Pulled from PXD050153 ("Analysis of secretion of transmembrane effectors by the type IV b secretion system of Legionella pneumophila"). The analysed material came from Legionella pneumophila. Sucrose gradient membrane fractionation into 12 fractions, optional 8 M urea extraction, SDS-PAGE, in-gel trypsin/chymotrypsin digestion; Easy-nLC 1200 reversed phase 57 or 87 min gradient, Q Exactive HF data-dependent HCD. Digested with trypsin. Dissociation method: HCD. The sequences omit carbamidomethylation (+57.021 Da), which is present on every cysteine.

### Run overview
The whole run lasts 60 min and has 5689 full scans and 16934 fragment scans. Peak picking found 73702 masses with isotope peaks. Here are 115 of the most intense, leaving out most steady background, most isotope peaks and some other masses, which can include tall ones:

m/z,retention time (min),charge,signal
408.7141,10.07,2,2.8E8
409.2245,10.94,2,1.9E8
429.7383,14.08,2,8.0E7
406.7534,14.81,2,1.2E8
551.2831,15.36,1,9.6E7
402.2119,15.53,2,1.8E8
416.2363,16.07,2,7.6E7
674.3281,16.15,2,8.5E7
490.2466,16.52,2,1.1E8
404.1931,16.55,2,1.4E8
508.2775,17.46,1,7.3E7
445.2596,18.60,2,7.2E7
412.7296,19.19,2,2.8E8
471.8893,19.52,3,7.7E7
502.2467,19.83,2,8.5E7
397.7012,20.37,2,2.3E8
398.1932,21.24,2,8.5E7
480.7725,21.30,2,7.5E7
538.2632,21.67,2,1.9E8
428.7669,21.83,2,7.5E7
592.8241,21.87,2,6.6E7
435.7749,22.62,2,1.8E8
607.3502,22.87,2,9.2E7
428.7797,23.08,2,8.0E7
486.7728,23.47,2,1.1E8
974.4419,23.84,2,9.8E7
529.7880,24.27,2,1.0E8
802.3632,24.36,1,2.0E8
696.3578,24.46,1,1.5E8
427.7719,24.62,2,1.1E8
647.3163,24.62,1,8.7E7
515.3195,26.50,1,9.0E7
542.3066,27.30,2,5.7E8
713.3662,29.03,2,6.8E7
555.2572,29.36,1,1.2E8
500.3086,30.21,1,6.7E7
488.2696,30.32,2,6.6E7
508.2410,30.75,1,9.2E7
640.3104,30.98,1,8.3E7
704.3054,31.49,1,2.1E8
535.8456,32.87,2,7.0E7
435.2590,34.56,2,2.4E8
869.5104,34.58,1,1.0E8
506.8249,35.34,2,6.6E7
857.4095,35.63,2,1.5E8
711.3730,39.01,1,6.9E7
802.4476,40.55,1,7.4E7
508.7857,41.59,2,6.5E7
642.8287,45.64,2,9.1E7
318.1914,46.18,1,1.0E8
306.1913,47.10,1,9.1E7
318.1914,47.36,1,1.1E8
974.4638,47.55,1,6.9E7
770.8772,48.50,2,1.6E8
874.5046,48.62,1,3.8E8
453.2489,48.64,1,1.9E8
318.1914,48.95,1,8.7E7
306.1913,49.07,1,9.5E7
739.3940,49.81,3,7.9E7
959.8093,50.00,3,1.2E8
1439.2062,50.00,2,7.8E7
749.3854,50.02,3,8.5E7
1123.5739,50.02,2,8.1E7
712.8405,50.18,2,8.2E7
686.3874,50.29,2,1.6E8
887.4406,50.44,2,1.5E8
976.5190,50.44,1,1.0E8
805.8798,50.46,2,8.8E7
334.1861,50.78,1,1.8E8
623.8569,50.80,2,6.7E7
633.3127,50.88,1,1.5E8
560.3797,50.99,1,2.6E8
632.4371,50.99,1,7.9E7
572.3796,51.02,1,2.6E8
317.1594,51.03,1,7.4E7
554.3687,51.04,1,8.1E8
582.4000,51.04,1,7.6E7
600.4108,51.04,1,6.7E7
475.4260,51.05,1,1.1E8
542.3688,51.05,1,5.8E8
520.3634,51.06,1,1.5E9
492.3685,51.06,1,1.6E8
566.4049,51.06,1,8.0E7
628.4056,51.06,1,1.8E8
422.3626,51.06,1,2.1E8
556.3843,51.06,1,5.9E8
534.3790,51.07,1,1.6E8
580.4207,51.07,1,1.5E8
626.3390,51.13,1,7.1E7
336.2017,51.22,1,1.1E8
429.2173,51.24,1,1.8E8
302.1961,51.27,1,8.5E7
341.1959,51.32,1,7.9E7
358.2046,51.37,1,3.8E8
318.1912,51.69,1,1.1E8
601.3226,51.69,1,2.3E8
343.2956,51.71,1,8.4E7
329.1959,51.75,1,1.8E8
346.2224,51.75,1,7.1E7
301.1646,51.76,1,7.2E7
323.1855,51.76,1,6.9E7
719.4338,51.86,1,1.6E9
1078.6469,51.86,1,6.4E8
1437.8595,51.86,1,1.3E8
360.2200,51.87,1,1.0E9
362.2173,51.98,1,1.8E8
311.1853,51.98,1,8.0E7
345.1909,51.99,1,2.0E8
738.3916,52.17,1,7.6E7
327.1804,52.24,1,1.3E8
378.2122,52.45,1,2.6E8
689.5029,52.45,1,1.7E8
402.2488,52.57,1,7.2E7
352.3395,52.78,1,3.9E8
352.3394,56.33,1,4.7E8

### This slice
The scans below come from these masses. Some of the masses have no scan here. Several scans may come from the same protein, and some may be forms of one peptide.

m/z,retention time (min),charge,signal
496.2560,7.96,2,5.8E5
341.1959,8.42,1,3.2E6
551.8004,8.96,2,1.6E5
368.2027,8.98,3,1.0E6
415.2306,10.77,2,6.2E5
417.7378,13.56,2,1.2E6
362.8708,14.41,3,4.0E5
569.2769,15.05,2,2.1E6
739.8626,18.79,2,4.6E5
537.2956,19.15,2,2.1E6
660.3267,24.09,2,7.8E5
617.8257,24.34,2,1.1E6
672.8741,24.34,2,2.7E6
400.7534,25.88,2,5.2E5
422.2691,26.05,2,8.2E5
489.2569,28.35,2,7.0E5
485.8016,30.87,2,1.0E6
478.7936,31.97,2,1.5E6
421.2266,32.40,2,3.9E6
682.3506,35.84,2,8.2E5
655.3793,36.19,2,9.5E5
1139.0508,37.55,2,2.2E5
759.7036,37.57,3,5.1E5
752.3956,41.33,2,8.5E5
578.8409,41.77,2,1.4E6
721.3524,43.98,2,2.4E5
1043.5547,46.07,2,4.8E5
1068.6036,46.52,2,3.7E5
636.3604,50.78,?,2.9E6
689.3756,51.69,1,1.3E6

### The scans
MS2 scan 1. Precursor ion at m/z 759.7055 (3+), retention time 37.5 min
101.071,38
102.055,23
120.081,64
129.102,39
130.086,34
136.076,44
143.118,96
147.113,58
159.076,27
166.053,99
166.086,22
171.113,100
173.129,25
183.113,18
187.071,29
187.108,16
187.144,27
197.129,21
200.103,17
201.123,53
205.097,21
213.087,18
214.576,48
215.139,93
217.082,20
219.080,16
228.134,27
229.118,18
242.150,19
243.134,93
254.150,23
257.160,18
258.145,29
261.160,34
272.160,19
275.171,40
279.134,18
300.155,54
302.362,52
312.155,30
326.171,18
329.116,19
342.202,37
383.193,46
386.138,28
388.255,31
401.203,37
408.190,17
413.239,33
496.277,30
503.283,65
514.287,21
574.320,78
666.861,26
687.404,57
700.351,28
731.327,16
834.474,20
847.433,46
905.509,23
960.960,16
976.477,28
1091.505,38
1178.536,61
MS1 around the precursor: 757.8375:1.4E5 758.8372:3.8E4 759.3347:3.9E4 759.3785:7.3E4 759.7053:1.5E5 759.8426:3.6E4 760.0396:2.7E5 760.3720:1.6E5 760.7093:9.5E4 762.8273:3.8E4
Proposed peptide: AVETLGELSAQSDECIADIQK, probability 99%
Protein: Mechanosensitive ion channel (JBJ86_03065, A0AAN5SZU3)
Peak annotations: y1 = 147.113, y2 = 275.171, y3 = 388.255, y4 = 503.283, y5 = 574.320, y6 = 687.404, y7 = 847.433, y8 = 976.477, y9 = 1091.505, y10 = 1178.536, b2 = 171.113, b3 = 300.155, b4 = 401.203, b5 = 514.287, b7 = 700.351, y1-H2O = 129.102, y1-NH3 = 130.086, y2-H2O = 257.160, y2-NH3 = 258.145, b4-H2O = 383.193, b5-H2O = 496.277, a2 = 143.118, a3 = 272.160, internal SA = 159.076, internal LS-CO = 173.129, internal LS-H2O = 183.113, internal GE = 187.071, internal TL-CO = 187.144, internal TL-H2O = 197.129, internal AQ = 200.103, internal LS = 201.123, internal TL = 215.139, internal VE = 229.118, internal IQ = 242.150, internal EL = 243.134, internal LGEL = 413.239, imm Q = 101.071, imm E = 102.055

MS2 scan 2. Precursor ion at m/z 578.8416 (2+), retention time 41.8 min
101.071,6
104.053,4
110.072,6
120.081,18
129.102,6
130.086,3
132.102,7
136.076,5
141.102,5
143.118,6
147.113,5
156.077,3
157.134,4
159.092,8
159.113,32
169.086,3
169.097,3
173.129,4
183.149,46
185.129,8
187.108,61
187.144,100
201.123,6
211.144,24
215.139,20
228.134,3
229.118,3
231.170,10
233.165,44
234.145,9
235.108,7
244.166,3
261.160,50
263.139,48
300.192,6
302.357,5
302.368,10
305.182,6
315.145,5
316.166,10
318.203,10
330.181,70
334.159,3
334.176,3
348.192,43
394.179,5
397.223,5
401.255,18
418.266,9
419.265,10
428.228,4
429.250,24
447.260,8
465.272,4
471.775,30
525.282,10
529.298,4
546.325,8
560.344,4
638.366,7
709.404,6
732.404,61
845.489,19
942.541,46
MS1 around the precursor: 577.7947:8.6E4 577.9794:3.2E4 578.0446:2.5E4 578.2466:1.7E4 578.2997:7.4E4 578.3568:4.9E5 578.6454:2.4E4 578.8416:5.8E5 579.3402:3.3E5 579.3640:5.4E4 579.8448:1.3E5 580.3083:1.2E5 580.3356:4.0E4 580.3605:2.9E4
Proposed peptide: TLPLWQLASK, probability 99%
Protein: Mechanosensitive ion channel (JBJ86_03065, A0AAN5SZU3)
Peak annotations: y1 = 147.113, y2 = 234.145, y3 = 305.182, y4 = 418.266, y5 = 546.325, y6 = 732.404, y7 = 845.489, y8 = 942.541, y8++ = 471.775, b2 = 215.139, y1-H2O = 129.102, y1-NH3 = 130.086, y5-NH3 = 529.298, a2 = 187.144, internal PLW = 397.223, internal LWQ = 428.228, internal PLWQ = 525.282, internal PLWQL = 638.366, internal PLWQLA = 709.404, imm Q = 101.071, imm W = 159.092

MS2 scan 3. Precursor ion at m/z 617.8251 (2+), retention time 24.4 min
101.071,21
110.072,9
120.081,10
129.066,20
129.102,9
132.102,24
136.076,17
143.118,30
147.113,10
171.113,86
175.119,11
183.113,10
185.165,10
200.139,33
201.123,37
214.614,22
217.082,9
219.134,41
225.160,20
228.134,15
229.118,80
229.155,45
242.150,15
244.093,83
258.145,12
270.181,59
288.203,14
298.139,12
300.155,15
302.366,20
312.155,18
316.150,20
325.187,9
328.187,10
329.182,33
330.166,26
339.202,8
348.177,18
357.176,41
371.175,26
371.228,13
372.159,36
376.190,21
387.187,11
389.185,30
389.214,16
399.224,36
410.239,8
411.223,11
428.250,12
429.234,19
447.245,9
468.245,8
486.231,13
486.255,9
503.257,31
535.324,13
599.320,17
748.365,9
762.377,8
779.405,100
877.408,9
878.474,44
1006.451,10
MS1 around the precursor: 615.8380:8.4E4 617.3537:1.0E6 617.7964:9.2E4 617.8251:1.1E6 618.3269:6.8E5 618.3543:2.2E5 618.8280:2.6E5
Proposed peptide: GADLVYLNNQK, probability 99%
Protein: Mechanosensitive ion channel (JBJ86_03065, A0AAN5SZU3)
Peak annotations: y1 = 147.113, y3 = 389.214, y4 = 503.257, y6 = 779.405, y7 = 878.474, b2 = 129.066, b3 = 244.093, b4 = 357.176, y1-H2O = 129.102, y2-NH3 = 258.145, y4-NH3 = 486.231, y5-NH3 = 599.320, y6-NH3 = 762.377, a2 = 101.071, a4 = 329.182, internal ADL = 300.155, internal DLV = 328.187, internal ADLV = 399.224, imm Y = 136.076

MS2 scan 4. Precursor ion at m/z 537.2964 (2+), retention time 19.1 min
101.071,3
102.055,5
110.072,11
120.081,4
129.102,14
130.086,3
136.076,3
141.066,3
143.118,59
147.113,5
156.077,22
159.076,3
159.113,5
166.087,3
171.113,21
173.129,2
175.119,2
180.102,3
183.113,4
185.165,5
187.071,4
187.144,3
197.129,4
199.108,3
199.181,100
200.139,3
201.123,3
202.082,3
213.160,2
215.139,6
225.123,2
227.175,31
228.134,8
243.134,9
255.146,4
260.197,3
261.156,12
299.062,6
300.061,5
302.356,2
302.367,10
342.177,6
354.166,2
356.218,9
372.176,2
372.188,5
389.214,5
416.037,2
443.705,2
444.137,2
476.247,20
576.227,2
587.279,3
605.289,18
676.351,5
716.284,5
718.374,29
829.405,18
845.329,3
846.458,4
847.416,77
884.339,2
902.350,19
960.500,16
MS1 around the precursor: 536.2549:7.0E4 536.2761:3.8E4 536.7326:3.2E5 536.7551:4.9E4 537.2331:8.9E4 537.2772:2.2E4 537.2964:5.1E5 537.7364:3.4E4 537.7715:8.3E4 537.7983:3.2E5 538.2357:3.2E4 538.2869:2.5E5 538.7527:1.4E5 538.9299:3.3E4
Proposed peptide: IIELESQGGK, probability 99%
Protein: DUF853 family protein (JBJ86_06620, A0AAN5PG68)
Peak annotations: y1 = 147.113, y3 = 261.156, y4 = 389.214, y5 = 476.247, y6 = 605.289, y7 = 718.374, y8 = 847.416, y9 = 960.500, b2 = 227.175, b3 = 356.218, y1-H2O = 129.102, y1-NH3 = 130.086, y4-NH3 = 372.188, y6-H2O = 587.279, y8-H2O = 829.405, a2 = 199.181, internal IE-CO = 215.139, internal IE-H2O = 225.123, internal IE = 243.134, internal ELE-H2O = 354.166, internal ELE = 372.176, imm Q = 101.071, imm E = 102.055

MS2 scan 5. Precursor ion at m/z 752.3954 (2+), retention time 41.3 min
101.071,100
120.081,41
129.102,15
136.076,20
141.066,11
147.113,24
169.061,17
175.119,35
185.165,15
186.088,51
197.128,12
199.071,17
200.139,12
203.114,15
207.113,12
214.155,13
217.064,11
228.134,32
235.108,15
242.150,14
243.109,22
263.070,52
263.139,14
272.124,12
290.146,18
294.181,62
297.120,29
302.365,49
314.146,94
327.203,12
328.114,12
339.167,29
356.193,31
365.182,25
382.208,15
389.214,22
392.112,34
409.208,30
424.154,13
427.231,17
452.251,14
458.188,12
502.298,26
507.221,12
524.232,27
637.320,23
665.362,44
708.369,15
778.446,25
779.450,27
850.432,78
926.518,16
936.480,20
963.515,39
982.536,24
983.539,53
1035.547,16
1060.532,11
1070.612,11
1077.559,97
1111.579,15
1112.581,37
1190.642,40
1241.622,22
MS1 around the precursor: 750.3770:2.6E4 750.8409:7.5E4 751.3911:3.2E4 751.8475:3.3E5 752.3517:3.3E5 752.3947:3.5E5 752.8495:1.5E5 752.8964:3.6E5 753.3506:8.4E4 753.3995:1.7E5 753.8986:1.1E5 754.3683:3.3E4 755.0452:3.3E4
Proposed peptide: ANQLNLVNLDDFK, probability 99%
Protein: DUF853 family protein (JBJ86_06620, A0AAN5PG68)
Peak annotations: y1 = 147.113, y2 = 294.181, y3 = 409.208, y4 = 524.232, y5 = 637.320, y7 = 850.432, y8 = 963.515, y9 = 1077.559, y10 = 1190.642, b2 = 186.088, b3 = 314.146, b4 = 427.231, y1-H2O = 129.102, y9-NH3 = 1060.532, y12-NH3++ = 708.369, b2-NH3 = 169.061, b3-NH3 = 297.120, internal NLV = 327.203, internal NQL = 356.193, internal NLDD = 458.188, imm Q = 101.071, imm F = 120.081
Probably co-isolated: M(ox)DEEGFIYLVDR (2+), giving y1 = 175.119, b2 = 263.070, y2 = 290.146, y3 = 389.214, b3 = 392.112, y4 = 502.298, y5 = 665.362, y6 = 778.446, y8 = 982.536, y9 = 1111.579

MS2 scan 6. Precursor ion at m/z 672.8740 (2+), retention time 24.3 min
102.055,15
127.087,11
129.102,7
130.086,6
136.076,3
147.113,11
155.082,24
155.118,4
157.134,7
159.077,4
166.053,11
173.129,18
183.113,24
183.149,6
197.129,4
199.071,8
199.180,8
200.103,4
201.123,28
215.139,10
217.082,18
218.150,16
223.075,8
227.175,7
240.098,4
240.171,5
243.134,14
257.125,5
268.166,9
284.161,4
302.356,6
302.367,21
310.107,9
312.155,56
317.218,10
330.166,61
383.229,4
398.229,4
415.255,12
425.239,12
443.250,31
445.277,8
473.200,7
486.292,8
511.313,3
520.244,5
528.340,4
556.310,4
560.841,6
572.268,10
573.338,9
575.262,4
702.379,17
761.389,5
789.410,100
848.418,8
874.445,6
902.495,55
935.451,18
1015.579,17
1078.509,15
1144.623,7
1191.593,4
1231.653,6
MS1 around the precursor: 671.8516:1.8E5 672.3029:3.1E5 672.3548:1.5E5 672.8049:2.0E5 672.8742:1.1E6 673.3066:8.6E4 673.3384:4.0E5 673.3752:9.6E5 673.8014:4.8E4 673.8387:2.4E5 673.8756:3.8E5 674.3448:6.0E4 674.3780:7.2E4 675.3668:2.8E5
Proposed peptide: LSELISEQQVAK, probability 99%
Protein: DUF853 family protein (JBJ86_06620, A0AAN5PG68)
Peak annotations: y1 = 147.113, y2 = 218.150, y3 = 317.218, y4 = 445.277, y5 = 573.338, y6 = 702.379, y7 = 789.410, y8 = 902.495, y9 = 1015.579, y10 = 1144.623, y11 = 1231.653, b2 = 201.123, b3 = 330.166, b4 = 443.250, y1-H2O = 129.102, y1-NH3 = 130.086, y5-NH3 = 556.310, b2-H2O = 183.113, b3-H2O = 312.155, b4-H2O = 425.239, a2 = 173.129, a4 = 415.255, internal SE-H2O = 199.071, internal LI-CO = 199.180, internal EL-CO = 215.139, internal SE = 217.082, internal LI = 227.175, internal EL = 243.134, internal QQ = 257.125, internal SEQQ = 473.200, imm E = 102.055

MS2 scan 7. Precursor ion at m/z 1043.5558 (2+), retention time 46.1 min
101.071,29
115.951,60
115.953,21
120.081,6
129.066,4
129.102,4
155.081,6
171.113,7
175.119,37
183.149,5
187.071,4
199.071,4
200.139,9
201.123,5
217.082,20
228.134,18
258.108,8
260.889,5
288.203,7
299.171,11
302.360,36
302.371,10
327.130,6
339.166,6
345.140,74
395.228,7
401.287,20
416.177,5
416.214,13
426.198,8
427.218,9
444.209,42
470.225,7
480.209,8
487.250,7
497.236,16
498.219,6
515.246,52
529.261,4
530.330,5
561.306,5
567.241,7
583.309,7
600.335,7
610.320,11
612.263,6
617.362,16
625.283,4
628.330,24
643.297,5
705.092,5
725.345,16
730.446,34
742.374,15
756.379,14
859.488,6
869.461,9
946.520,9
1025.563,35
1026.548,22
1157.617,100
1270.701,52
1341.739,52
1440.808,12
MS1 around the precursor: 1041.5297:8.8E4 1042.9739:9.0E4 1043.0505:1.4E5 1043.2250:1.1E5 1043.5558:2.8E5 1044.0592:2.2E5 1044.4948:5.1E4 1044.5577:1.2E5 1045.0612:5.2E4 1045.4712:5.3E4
Proposed peptide: no peptide assigned

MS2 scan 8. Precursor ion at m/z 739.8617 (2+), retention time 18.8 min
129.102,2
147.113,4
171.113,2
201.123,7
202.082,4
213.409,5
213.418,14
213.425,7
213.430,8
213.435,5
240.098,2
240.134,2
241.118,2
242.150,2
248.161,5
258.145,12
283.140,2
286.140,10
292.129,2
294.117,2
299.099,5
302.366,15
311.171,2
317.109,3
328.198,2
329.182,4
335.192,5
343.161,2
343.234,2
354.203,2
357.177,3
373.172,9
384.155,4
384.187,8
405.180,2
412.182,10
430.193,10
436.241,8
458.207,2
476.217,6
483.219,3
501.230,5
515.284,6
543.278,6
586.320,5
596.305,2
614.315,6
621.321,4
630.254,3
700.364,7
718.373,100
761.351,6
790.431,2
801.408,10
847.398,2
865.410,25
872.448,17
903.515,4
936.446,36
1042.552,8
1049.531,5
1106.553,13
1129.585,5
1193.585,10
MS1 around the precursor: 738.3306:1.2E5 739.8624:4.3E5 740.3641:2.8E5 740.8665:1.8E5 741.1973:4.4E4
Proposed peptide: GDISGLAM(ox)PGQTSTK, probability 99%
Protein: DUF853 family protein (JBJ86_06620, A0AAN5PG68)
Peak annotations: y1 = 147.113, y2 = 248.161, y3 = 335.192, y4 = 436.241, y6 = 621.321, y7 = 718.373, y8 = 865.410, y9 = 936.446, y10 = 1049.531, y11 = 1106.553, y12 = 1193.585, b3 = 286.140, b4 = 373.172, b5 = 430.193, b6 = 543.278, b7 = 614.315, b8 = 761.351, y1-H2O = 129.102, y7-H2O = 700.364, y8-CH4SO = 801.408, y8-H2O = 847.398, y9-CH4SO = 872.448, y11-CH4SO = 1042.552, y12-CH4SO = 1129.585, b5-H2O = 412.182, b7-H2O = 596.305, a3 = 258.145, a6 = 515.284, a7 = 586.320, internal GL = 171.113, internal IS = 201.123, internal GLA = 242.150, internal PGQ = 283.140, internal SGLA = 329.182, internal PGQT = 384.187

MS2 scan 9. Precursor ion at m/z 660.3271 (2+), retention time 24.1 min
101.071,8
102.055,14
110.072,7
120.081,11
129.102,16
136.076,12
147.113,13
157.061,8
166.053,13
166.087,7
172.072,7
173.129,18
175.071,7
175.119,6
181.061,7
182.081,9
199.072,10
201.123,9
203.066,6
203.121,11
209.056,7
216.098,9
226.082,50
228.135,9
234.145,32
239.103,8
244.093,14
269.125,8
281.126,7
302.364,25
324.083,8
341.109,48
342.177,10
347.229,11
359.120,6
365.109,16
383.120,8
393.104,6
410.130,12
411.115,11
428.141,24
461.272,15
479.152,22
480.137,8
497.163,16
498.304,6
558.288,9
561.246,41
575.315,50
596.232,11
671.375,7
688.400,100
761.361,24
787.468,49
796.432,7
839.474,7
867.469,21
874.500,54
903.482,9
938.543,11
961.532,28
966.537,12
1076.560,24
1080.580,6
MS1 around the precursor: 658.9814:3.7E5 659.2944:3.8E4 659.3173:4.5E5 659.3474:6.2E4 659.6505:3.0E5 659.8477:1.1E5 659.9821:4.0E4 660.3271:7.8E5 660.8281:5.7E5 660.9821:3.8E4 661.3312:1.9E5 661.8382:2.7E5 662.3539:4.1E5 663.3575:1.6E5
Proposed peptide: ENDSSVLNNLSK, probability 99%
Protein: DUF853 family protein (JBJ86_06620, A0AAN5PG68)
Peak annotations: y1 = 147.113, y2 = 234.145, y3 = 347.229, y4 = 461.272, y5 = 575.315, y6 = 688.400, y7 = 787.468, y8 = 874.500, y9 = 961.532, y10 = 1076.560, b2 = 244.093, b3 = 359.120, y1-H2O = 129.102, y5-NH3 = 558.288, y6-NH3 = 671.375, b2-H2O = 226.082, b3-H2O = 341.109, b4-H2O = 428.141, a1 = 102.055, a2 = 216.098, internal SS-H2O = 157.061, internal LS-CO = 173.129, internal SS = 175.071, internal LS = 201.123, internal DS = 203.066, internal LN = 228.135, internal LNN = 342.177

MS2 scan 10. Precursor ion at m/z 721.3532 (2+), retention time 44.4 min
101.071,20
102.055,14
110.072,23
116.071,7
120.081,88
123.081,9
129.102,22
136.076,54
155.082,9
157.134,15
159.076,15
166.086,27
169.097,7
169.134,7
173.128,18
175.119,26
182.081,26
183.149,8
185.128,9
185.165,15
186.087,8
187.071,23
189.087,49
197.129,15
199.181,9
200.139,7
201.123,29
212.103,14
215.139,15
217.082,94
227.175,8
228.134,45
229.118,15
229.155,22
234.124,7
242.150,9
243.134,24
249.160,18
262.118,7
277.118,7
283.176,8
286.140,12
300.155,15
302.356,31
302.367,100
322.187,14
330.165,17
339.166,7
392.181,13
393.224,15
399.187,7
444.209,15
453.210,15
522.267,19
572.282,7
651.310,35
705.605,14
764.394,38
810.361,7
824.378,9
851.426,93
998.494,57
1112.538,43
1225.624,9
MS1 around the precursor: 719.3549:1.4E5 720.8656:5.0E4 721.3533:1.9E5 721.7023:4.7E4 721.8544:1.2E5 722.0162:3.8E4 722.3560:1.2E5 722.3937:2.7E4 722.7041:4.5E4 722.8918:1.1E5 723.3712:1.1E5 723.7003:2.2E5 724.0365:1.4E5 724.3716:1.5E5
Proposed peptide: SELNFSIEEAFR, probability 99%
Protein: Mechanosensitive ion channel (JBJ86_03065, A0AAN5SZU3)
Peak annotations: y1 = 175.119, y2 = 322.187, y3 = 393.224, y4 = 522.267, y5 = 651.310, y6 = 764.394, y7 = 851.426, y8 = 998.494, y9 = 1112.538, y10 = 1225.624, b2 = 217.082, b3 = 330.165, b4 = 444.209, a2 = 189.087, internal SI-CO = 173.128, internal LN-CO = 200.139, internal SI = 201.123, internal EL-CO = 215.139, internal LN = 228.134, internal NF-CO = 234.124, internal EL = 243.134, internal NF = 262.118, imm E = 102.055, imm F = 120.081

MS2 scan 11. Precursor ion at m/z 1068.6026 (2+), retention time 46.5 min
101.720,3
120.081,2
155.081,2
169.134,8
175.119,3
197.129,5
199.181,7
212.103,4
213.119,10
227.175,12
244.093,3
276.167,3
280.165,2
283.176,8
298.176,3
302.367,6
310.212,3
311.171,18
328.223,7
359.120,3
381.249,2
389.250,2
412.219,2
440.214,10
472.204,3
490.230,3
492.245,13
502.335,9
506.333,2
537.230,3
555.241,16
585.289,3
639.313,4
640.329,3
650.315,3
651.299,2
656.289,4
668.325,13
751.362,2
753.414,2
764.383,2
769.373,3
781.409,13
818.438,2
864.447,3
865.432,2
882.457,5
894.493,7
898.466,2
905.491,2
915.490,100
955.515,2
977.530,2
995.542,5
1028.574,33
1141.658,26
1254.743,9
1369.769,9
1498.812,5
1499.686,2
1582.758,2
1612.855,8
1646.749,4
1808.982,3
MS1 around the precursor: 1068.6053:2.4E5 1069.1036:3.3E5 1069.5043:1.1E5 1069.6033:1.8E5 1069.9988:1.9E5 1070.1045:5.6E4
Proposed peptide: ILTPVNEDIIIPNSDLITR, probability 70%; IITPVNEDIIIPNSDLITR, probability 30%
Protein: Mechanosensitive ion channel (JBJ86_03065, A0AAN5SZU3)
Peak annotations, taking the likeliest candidate: y1 = 175.119, y2 = 276.167, y3 = 389.250, y4 = 502.335, y7 = 818.438, y8 = 915.490, y9 = 1028.574, y10 = 1141.658, y11 = 1254.743, y12 = 1369.769, y13 = 1498.812, y14 = 1612.855, y16 = 1808.982, y17++ = 955.515, b2 = 227.175, b3 = 328.223, b8 = 882.457, b9 = 995.542, y8-NH3 = 898.466, b3-H2O = 310.212, b5-H2O = 506.333, b8-H2O = 864.447, b8-NH3 = 865.432, b9-H2O = 977.530, a2 = 199.181, internal PV-CO = 169.134, internal PV = 197.129, internal PN = 212.103, internal NE = 244.093, internal TPV-H2O = 280.165, internal TPV = 298.176, internal PVN = 311.171, internal NED = 359.120, internal TPVN = 412.219, internal PVNE = 440.214, internal NEDI = 472.204, internal PVNED = 555.241, internal PNSDLI = 640.329, internal PVNEDI = 668.325

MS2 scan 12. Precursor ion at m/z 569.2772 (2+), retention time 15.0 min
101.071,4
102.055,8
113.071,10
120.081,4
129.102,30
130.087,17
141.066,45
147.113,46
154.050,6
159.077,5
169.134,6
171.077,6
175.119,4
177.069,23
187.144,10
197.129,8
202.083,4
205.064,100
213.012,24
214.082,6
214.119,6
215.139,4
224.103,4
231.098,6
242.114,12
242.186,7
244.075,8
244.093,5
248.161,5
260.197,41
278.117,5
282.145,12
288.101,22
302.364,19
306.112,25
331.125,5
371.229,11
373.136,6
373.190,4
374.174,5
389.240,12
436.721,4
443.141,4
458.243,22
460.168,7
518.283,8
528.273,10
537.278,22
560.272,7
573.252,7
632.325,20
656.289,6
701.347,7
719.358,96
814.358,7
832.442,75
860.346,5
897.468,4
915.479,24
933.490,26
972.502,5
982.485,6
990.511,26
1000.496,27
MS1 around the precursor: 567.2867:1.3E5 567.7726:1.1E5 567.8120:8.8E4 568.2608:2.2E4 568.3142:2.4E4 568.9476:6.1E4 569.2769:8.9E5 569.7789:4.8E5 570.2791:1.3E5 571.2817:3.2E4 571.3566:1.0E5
Proposed peptide: M(ox)GTLSNEELK, probability 99%
Protein: DUF853 family protein (JBJ86_06620, A0AAN5PG68)
Peak annotations: y1 = 147.113, y2 = 260.197, y3 = 389.240, y4 = 518.283, y5 = 632.325, y6 = 719.358, y7 = 832.442, y8 = 933.490, y9 = 990.511, b2 = 205.064, b3 = 306.112, y1-H2O = 129.102, y1-NH3 = 130.087, y2-H2O = 242.186, y3-H2O = 371.229, y6-H2O = 701.347, y8-H2O = 915.479, y8-H2O++ = 458.243, y9-H2O = 972.502, b2-CH4SO = 141.066, b3-CH4SO = 242.114, b3-H2O = 288.101, b8-CH4SO = 814.358, b8-H2O = 860.346, a2 = 177.069, a3 = 278.117, parent-CH4SO++ = 537.278, parent-H2O++ = 560.272, internal GT = 159.077, internal TL-CO = 187.144, internal TL-H2O = 197.129, internal SN = 202.083, internal TL = 215.139, internal NE = 244.093, internal SNE = 331.125, internal NEE = 373.136, internal SNEE = 460.168, imm E = 102.055

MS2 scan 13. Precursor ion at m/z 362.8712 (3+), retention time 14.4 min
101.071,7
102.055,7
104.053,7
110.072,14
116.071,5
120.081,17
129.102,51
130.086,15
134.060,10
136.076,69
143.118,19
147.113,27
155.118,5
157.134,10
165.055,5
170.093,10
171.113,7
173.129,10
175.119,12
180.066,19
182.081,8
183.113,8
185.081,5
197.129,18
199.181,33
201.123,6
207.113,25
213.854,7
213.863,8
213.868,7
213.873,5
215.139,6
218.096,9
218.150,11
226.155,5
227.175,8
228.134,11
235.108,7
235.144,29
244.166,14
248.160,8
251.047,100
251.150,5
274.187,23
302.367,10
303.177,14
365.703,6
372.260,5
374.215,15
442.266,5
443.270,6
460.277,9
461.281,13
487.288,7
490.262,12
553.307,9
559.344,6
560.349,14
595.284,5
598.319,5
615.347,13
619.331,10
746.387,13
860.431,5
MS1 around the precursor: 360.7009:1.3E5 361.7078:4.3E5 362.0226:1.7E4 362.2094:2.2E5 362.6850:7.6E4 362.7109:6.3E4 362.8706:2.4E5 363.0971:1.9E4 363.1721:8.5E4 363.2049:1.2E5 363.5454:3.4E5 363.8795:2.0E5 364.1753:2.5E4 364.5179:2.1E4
Proposed peptide: LLNMQDKPK, probability 99%
Protein: DUF853 family protein (JBJ86_06620, A0AAN5PG68)
Peak annotations: y1 = 147.113, y2 = 244.166, y3 = 372.260, y4 = 487.288, y5 = 615.347, y6 = 746.387, y7 = 860.431, b2 = 227.175, y1-H2O = 129.102, y1-NH3 = 130.086, y2-H2O = 226.155, y4-H2O++ = 235.144, y5-NH3 = 598.319, a2 = 199.181, imm Q = 101.071, imm M = 104.053

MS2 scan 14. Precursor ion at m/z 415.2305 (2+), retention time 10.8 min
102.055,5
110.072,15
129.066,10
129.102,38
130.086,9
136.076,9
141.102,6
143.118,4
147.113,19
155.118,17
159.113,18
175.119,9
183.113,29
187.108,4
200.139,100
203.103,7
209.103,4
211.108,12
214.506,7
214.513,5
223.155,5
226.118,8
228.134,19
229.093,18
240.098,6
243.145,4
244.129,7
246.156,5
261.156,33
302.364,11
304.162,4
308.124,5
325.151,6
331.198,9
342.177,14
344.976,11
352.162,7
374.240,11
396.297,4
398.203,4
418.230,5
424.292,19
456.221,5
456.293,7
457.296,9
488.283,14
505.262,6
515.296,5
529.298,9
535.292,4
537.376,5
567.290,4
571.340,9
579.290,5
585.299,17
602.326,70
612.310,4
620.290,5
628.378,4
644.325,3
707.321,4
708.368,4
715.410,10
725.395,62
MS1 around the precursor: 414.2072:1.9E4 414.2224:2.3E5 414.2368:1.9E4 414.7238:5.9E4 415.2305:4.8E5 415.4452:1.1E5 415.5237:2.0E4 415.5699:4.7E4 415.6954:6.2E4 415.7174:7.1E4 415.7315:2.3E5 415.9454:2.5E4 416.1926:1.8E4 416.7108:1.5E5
Proposed peptide: NLNNLNK, probability 99%
Protein: Mechanosensitive ion channel (JBJ86_03065, A0AAN5SZU3)
Peak annotations: y1 = 147.113, y2 = 261.156, y3 = 374.240, y4 = 488.283, y5 = 602.326, y6 = 715.410, b2 = 228.134, b3 = 342.177, b4 = 456.221, y1-H2O = 129.102, y1-NH3 = 130.086, y2-H2O = 243.145, y2-NH3 = 244.129, y5-NH3 = 585.299, b2-NH3 = 211.108, b3-NH3 = 325.151, a2 = 200.139, internal NN = 229.093

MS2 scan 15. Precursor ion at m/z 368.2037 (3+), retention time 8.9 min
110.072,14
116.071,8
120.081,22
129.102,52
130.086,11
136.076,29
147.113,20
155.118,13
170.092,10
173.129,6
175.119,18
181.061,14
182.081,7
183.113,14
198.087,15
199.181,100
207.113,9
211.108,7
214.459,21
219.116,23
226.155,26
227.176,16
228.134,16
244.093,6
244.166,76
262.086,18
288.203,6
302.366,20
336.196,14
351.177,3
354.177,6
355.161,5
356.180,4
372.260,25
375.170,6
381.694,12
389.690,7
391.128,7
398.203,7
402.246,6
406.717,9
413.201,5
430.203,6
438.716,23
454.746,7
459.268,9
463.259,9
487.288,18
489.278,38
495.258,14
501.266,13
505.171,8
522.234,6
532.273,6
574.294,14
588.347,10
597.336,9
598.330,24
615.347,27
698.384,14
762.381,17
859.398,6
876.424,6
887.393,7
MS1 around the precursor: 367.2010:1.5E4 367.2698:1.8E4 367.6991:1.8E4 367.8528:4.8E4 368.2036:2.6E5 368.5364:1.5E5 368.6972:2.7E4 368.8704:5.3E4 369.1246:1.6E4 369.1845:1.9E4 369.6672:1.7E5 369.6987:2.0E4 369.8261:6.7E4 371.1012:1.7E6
Compared with scan 13, this peptide measures about 16.00 Da heavier. The peaks in common include scan 13's b2, y1, y2, y3, y4 and y5. Shifted by that mass: scan 13's y6 to 762.381, y7 to 876.424.
Proposed peptide: LLNM(ox)QDKPK, probability 99%
Protein: DUF853 family protein (JBJ86_06620, A0AAN5PG68)
Peak annotations: y1 = 147.113, y2 = 244.166, y3 = 372.260, y4 = 487.288, y5 = 615.347, y6 = 762.381, y6++ = 381.694, y7 = 876.424, y7++ = 438.716, y8++ = 495.258, b2 = 227.176, y1-H2O = 129.102, y1-NH3 = 130.086, y2-H2O = 226.155, y5-H2O = 597.336, y6-CH4SO = 698.384, y7-NH3 = 859.398, y7-CH4SO++ = 406.717, y7-NH3++ = 430.203, y8-CH4SO++ = 463.259, a2 = 199.181, internal LN = 228.134, internal QD = 244.093, internal NM(ox) = 262.086, internal LNM(ox) = 375.170, internal M(ox)QD = 391.128, internal NM(ox)QD = 505.171

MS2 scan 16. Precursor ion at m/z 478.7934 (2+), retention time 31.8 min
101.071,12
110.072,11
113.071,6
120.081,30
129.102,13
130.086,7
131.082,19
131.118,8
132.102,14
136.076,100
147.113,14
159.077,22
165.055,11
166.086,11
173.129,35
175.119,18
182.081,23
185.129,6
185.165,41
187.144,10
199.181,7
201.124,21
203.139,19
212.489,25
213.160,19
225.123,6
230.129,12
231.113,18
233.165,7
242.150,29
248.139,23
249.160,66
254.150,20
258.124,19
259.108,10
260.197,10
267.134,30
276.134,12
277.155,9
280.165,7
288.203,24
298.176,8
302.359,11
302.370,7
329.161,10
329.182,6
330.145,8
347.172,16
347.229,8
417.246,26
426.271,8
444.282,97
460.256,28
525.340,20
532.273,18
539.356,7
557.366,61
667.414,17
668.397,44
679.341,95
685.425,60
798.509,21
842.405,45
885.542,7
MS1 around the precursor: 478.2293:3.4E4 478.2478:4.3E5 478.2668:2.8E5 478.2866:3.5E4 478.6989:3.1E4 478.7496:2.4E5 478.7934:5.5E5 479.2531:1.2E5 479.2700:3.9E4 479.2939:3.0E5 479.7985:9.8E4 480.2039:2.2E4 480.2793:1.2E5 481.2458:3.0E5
Proposed peptide: ASIQLPSLK, probability 99%
Protein: DUF853 family protein (JBJ86_06620, A0AAN5PG68)
Peak annotations: y1 = 147.113, y2 = 260.197, y3 = 347.229, y4 = 444.282, y5 = 557.366, y6 = 685.425, y7 = 798.509, y8 = 885.542, b2 = 159.077, y1-H2O = 129.102, y1-NH3 = 130.086, y4-H2O = 426.271, y5-H2O = 539.356, y6-H2O = 667.414, y6-NH3 = 668.397, b3-H2O = 254.150, a2 = 131.082, internal LPS-H2O = 280.165, internal LPS = 298.176, internal SIQ = 329.182, imm Q = 101.071

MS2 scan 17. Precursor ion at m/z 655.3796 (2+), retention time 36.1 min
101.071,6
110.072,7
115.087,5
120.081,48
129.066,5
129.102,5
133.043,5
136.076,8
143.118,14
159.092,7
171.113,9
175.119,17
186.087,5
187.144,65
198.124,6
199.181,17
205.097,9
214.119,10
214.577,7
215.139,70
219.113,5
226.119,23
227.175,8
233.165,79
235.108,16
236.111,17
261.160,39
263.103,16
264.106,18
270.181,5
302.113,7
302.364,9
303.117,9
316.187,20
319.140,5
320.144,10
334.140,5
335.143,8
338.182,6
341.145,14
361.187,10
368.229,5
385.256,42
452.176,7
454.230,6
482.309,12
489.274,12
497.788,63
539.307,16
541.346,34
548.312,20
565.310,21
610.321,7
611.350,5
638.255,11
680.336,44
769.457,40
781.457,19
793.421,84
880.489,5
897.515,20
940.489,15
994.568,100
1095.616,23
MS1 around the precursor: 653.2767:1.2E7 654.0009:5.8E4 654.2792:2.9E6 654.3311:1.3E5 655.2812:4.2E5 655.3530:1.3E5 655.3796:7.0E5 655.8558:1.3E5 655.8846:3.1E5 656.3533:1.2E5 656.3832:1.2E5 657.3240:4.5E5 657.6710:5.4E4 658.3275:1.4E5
Proposed peptide: TLTPQDLGVPLR, probability 99%
Protein: DUF853 family protein (JBJ86_06620, A0AAN5PG68)
Peak annotations: y1 = 175.119, y3 = 385.256, y5 = 541.346, y7 = 769.457, y8 = 897.515, y9 = 994.568, y9++ = 497.788, y10 = 1095.616, y10++ = 548.312, b2 = 215.139, b3 = 316.187, y3-NH3 = 368.229, y8-NH3 = 880.489, y9-NH3++ = 489.274, y10-H2O++ = 539.307, a2 = 187.144, internal LG-CO = 143.118, internal LG = 171.113, internal PQ-CO = 198.124, internal PQ = 226.119, internal LGV = 270.181, internal PQD = 341.145, internal PQDL = 454.230, internal PQDLGV = 610.321, imm Q = 101.071

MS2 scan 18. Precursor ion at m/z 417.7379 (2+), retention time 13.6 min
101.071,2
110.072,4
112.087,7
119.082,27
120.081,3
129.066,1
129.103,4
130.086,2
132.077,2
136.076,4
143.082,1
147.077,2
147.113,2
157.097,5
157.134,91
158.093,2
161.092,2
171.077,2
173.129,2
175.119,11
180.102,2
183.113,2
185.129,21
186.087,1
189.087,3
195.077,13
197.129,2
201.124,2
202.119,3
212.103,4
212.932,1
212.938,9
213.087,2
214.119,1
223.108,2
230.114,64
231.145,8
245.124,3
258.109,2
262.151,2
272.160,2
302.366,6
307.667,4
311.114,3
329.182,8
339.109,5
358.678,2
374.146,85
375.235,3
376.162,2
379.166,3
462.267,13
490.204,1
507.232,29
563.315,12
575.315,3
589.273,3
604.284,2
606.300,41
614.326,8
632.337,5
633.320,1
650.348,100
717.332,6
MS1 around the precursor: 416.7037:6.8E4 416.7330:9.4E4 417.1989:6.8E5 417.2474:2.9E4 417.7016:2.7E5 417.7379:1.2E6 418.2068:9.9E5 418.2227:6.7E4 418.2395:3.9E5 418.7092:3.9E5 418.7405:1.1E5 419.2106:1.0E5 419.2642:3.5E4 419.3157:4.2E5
Proposed peptide: AISTSISR, probability 99%
Protein: Mechanosensitive ion channel (JBJ86_03065, A0AAN5SZU3)
Peak annotations: y1 = 175.119, y2 = 262.151, y3 = 375.235, y4 = 462.267, y5 = 563.315, y6 = 650.348, b2 = 185.129, b3 = 272.160, y1-NH3 = 158.093, y2-NH3 = 245.124, y6-H2O = 632.337, y6-NH3 = 633.320, a2 = 157.134, imm R-NH3 = 112.087

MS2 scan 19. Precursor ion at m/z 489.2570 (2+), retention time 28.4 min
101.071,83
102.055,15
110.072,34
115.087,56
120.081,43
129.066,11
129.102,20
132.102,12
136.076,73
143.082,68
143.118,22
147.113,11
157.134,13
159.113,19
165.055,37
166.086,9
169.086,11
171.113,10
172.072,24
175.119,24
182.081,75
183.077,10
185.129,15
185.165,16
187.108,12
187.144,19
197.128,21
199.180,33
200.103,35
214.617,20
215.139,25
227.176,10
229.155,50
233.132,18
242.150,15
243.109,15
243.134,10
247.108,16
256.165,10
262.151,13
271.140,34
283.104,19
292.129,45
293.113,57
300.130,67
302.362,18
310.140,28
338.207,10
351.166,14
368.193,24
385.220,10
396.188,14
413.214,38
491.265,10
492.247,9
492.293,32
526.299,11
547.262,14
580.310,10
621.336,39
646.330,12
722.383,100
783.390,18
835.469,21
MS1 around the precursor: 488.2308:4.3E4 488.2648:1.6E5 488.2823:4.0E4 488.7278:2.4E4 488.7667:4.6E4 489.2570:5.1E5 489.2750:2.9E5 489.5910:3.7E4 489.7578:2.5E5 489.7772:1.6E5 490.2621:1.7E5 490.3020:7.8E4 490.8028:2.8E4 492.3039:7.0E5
Proposed peptide: GNQLIAAQY, probability 99%
Protein: DUF853 family protein (JBJ86_06620, A0AAN5PG68)
Peak annotations: y1 = 182.081, y2 = 310.140, b2 = 172.072, b3 = 300.130, b4 = 413.214, b5 = 526.299, y2-H2O = 292.129, y2-NH3 = 293.113, b3-NH3 = 283.104, b4-NH3 = 396.188, b6-NH3 = 580.310, a4 = 385.220, internal IAA = 256.165, internal AAQ = 271.140, imm Q = 101.071, imm Y = 136.076

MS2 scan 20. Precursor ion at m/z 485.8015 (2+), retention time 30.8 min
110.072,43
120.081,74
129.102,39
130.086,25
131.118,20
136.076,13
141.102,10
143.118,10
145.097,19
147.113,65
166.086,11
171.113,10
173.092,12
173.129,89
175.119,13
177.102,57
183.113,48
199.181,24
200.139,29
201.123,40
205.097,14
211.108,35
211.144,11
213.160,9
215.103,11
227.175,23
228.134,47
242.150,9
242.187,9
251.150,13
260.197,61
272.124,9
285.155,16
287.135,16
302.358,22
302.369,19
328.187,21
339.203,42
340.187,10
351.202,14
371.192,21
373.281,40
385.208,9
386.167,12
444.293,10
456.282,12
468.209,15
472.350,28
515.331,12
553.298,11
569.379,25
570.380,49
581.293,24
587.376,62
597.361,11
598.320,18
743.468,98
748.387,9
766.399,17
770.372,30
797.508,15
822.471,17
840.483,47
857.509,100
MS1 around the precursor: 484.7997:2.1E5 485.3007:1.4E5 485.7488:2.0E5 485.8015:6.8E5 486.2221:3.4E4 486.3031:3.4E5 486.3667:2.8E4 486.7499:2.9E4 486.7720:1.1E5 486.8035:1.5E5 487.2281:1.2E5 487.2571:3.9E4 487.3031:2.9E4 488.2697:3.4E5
Proposed peptide: INGVDVLIK, probability 80%; LNGVDVLIK, probability 20%
Protein: Mechanosensitive ion channel (JBJ86_03065, A0AAN5SZU3)
Peak annotations, taking the likeliest candidate: y1 = 147.113, y2 = 260.197, y3 = 373.281, y4 = 472.350, y5 = 587.376, y7 = 743.468, y8 = 857.509, b2 = 228.134, b3 = 285.155, b6 = 598.320, y1-H2O = 129.102, y1-NH3 = 130.086, y2-H2O = 242.187, y8-NH3 = 840.483, b2-NH3 = 211.108, b6-NH3 = 581.293, a2 = 200.139, internal GVD = 272.124, internal DVL = 328.187, internal GVDV = 371.192, internal NGVD = 386.167

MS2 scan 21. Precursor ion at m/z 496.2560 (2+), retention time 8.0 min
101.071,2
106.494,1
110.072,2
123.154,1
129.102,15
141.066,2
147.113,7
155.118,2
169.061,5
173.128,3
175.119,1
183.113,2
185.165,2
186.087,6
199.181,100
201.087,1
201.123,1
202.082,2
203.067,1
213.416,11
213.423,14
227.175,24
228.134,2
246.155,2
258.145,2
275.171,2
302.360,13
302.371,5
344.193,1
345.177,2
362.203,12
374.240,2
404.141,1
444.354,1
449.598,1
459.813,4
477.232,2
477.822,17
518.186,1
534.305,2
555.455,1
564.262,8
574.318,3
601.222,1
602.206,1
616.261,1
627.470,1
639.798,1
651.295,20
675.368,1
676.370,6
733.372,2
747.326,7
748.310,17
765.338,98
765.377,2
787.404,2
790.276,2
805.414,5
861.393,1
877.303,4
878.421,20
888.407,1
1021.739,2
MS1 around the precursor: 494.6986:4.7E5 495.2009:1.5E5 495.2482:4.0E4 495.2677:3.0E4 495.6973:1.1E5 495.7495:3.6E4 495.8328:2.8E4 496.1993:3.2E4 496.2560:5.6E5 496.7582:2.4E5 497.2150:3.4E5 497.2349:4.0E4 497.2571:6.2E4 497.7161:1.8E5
Proposed peptide: IINSSDNTK, probability 99%
Protein: Mechanosensitive ion channel (JBJ86_03065, A0AAN5SZU3)
Peak annotations: y1 = 147.113, y3 = 362.203, y4 = 477.232, y5 = 564.262, y6 = 651.295, y7 = 765.338, y8 = 878.421, b2 = 227.175, y1-H2O = 129.102, y3-H2O = 344.193, y3-NH3 = 345.177, y7-H2O = 747.326, y7-NH3 = 748.310, y8-NH3 = 861.393, a2 = 199.181, internal NS = 202.082, internal SD = 203.067, internal IN = 228.134, internal NSSD = 404.141

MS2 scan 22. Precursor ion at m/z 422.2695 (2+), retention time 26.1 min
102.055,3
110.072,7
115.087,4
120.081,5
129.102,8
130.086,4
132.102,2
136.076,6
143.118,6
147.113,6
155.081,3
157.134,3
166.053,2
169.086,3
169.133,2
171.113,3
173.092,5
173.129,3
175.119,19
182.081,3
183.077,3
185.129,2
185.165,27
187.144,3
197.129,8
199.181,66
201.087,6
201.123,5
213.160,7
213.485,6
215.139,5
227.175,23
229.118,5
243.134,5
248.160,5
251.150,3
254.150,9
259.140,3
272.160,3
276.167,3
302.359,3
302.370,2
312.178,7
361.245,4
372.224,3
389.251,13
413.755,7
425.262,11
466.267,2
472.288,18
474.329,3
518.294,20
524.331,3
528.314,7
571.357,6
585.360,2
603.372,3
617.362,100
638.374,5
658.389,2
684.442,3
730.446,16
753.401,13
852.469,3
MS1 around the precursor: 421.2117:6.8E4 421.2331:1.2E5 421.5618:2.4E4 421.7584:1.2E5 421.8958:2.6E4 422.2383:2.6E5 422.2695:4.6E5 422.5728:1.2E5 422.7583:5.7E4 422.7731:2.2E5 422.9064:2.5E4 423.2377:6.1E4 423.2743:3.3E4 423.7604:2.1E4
Proposed peptide: IIVELTR, probability 99%
Protein: Mechanosensitive ion channel (JBJ86_03065, A0AAN5SZU3)
Peak annotations: y1 = 175.119, y2 = 276.167, y3 = 389.251, y4 = 518.294, y5 = 617.362, y6 = 730.446, b2 = 227.175, y2-NH3 = 259.140, y3-NH3 = 372.224, a2 = 199.181, parent-NH3++ = 413.755, internal IV-CO = 185.165, internal LT-CO = 187.144, internal LT-H2O = 197.129, internal VE-CO = 201.123, internal IV = 213.160, internal LT = 215.139, internal VE = 229.118, internal EL = 243.134, imm E = 102.055

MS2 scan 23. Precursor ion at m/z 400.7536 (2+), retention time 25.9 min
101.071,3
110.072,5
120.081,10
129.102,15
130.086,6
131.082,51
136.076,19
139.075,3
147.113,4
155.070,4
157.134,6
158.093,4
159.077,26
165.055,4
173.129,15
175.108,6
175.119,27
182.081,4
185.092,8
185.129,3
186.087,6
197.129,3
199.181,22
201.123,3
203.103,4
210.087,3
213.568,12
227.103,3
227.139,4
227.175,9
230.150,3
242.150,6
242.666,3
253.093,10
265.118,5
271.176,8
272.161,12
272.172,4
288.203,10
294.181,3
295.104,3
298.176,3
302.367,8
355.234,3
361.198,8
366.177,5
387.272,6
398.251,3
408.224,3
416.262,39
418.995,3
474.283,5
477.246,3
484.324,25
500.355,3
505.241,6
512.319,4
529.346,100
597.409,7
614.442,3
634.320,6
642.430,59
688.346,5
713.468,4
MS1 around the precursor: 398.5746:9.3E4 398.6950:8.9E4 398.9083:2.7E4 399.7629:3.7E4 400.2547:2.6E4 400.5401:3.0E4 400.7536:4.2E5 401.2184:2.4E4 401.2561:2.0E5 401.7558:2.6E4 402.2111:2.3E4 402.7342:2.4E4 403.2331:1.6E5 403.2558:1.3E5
Proposed peptide: SAILQLR, probability 99%
Protein: Mechanosensitive ion channel (JBJ86_03065, A0AAN5SZU3)
Peak annotations: y1 = 175.119, y2 = 288.203, y3 = 416.262, y4 = 529.346, y5 = 642.430, y6 = 713.468, b2 = 159.077, b3 = 272.161, y1-NH3 = 158.093, y2-NH3 = 271.176, y3-H2O = 398.251, y4-NH3 = 512.319, a2 = 131.082, internal AI-CO = 157.134, internal AI = 185.129, internal IL-CO = 199.181, internal IL = 227.175, internal LQ = 242.150, internal ILQ = 355.234, imm Q = 101.071

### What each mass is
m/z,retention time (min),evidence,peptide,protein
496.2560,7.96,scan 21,IINSSDNTK,Mechanosensitive ion channel (A0AAN5SZU3)
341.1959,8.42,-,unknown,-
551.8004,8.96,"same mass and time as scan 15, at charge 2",LLNM(ox)QDKPK,DUF853 family protein (A0AAN5PG68)
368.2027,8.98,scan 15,LLNM(ox)QDKPK,DUF853 family protein (A0AAN5PG68)
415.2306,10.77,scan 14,NLNNLNK,Mechanosensitive ion channel (A0AAN5SZU3)
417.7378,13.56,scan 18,AISTSISR,Mechanosensitive ion channel (A0AAN5SZU3)
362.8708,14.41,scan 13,LLNMQDKPK,DUF853 family protein (A0AAN5PG68)
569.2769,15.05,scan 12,M(ox)GTLSNEELK,DUF853 family protein (A0AAN5PG68)
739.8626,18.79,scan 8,GDISGLAM(ox)PGQTSTK,DUF853 family protein (A0AAN5PG68)
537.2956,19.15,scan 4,IIELESQGGK,DUF853 family protein (A0AAN5PG68)
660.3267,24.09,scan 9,ENDSSVLNNLSK,DUF853 family protein (A0AAN5PG68)
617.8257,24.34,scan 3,GADLVYLNNQK,Mechanosensitive ion channel (A0AAN5SZU3)
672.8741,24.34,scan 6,LSELISEQQVAK,DUF853 family protein (A0AAN5PG68)
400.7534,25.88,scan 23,SAILQLR,Mechanosensitive ion channel (A0AAN5SZU3)
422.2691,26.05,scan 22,IIVELTR,Mechanosensitive ion channel (A0AAN5SZU3)
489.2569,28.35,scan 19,GNQLIAAQY,DUF853 family protein (A0AAN5PG68)
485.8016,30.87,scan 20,INGVDVLIK (I or L uncertain),Mechanosensitive ion channel (A0AAN5SZU3)
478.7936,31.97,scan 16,ASIQLPSLK,DUF853 family protein (A0AAN5PG68)
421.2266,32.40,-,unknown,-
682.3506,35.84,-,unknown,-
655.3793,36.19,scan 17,TLTPQDLGVPLR,DUF853 family protein (A0AAN5PG68)
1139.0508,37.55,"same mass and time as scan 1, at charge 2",AVETLGELSAQSDECIADIQK,Mechanosensitive ion channel (A0AAN5SZU3)
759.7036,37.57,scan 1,AVETLGELSAQSDECIADIQK,Mechanosensitive ion channel (A0AAN5SZU3)
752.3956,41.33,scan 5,ANQLNLVNLDDFK,DUF853 family protein (A0AAN5PG68)
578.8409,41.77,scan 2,TLPLWQLASK,Mechanosensitive ion channel (A0AAN5SZU3)
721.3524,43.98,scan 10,SELNFSIEEAFR,Mechanosensitive ion channel (A0AAN5SZU3)
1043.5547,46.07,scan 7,unknown,-
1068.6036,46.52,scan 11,ILTPVNEDIIIPNSDLITR (I or L uncertain),Mechanosensitive ion channel (A0AAN5SZU3)
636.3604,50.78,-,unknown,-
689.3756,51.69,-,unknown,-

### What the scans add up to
- Scans 1, 2, 3, 10, 11, 14, 18, 20, 21, 22 and 23: 11 peptides of Mechanosensitive ion channel (JBJ86_03065, A0AAN5SZU3). These scans cover residues 56-83, 85-93, 103-113, 139-145, 153-171, 326-332, 514-521, 621-639 and 721-732 of its 739 residues.
- Scans 4, 5, 6, 8, 9, 12, 13, 15, 16, 17 and 19: 10 peptides of DUF853 family protein (JBJ86_06620, A0AAN5PG68). These scans cover residues 31-39, 101-115, 138-149, 183-195, 206-214, 229-238, 267-275, 429-438, 463-474 and 481-492 of its 520 residues.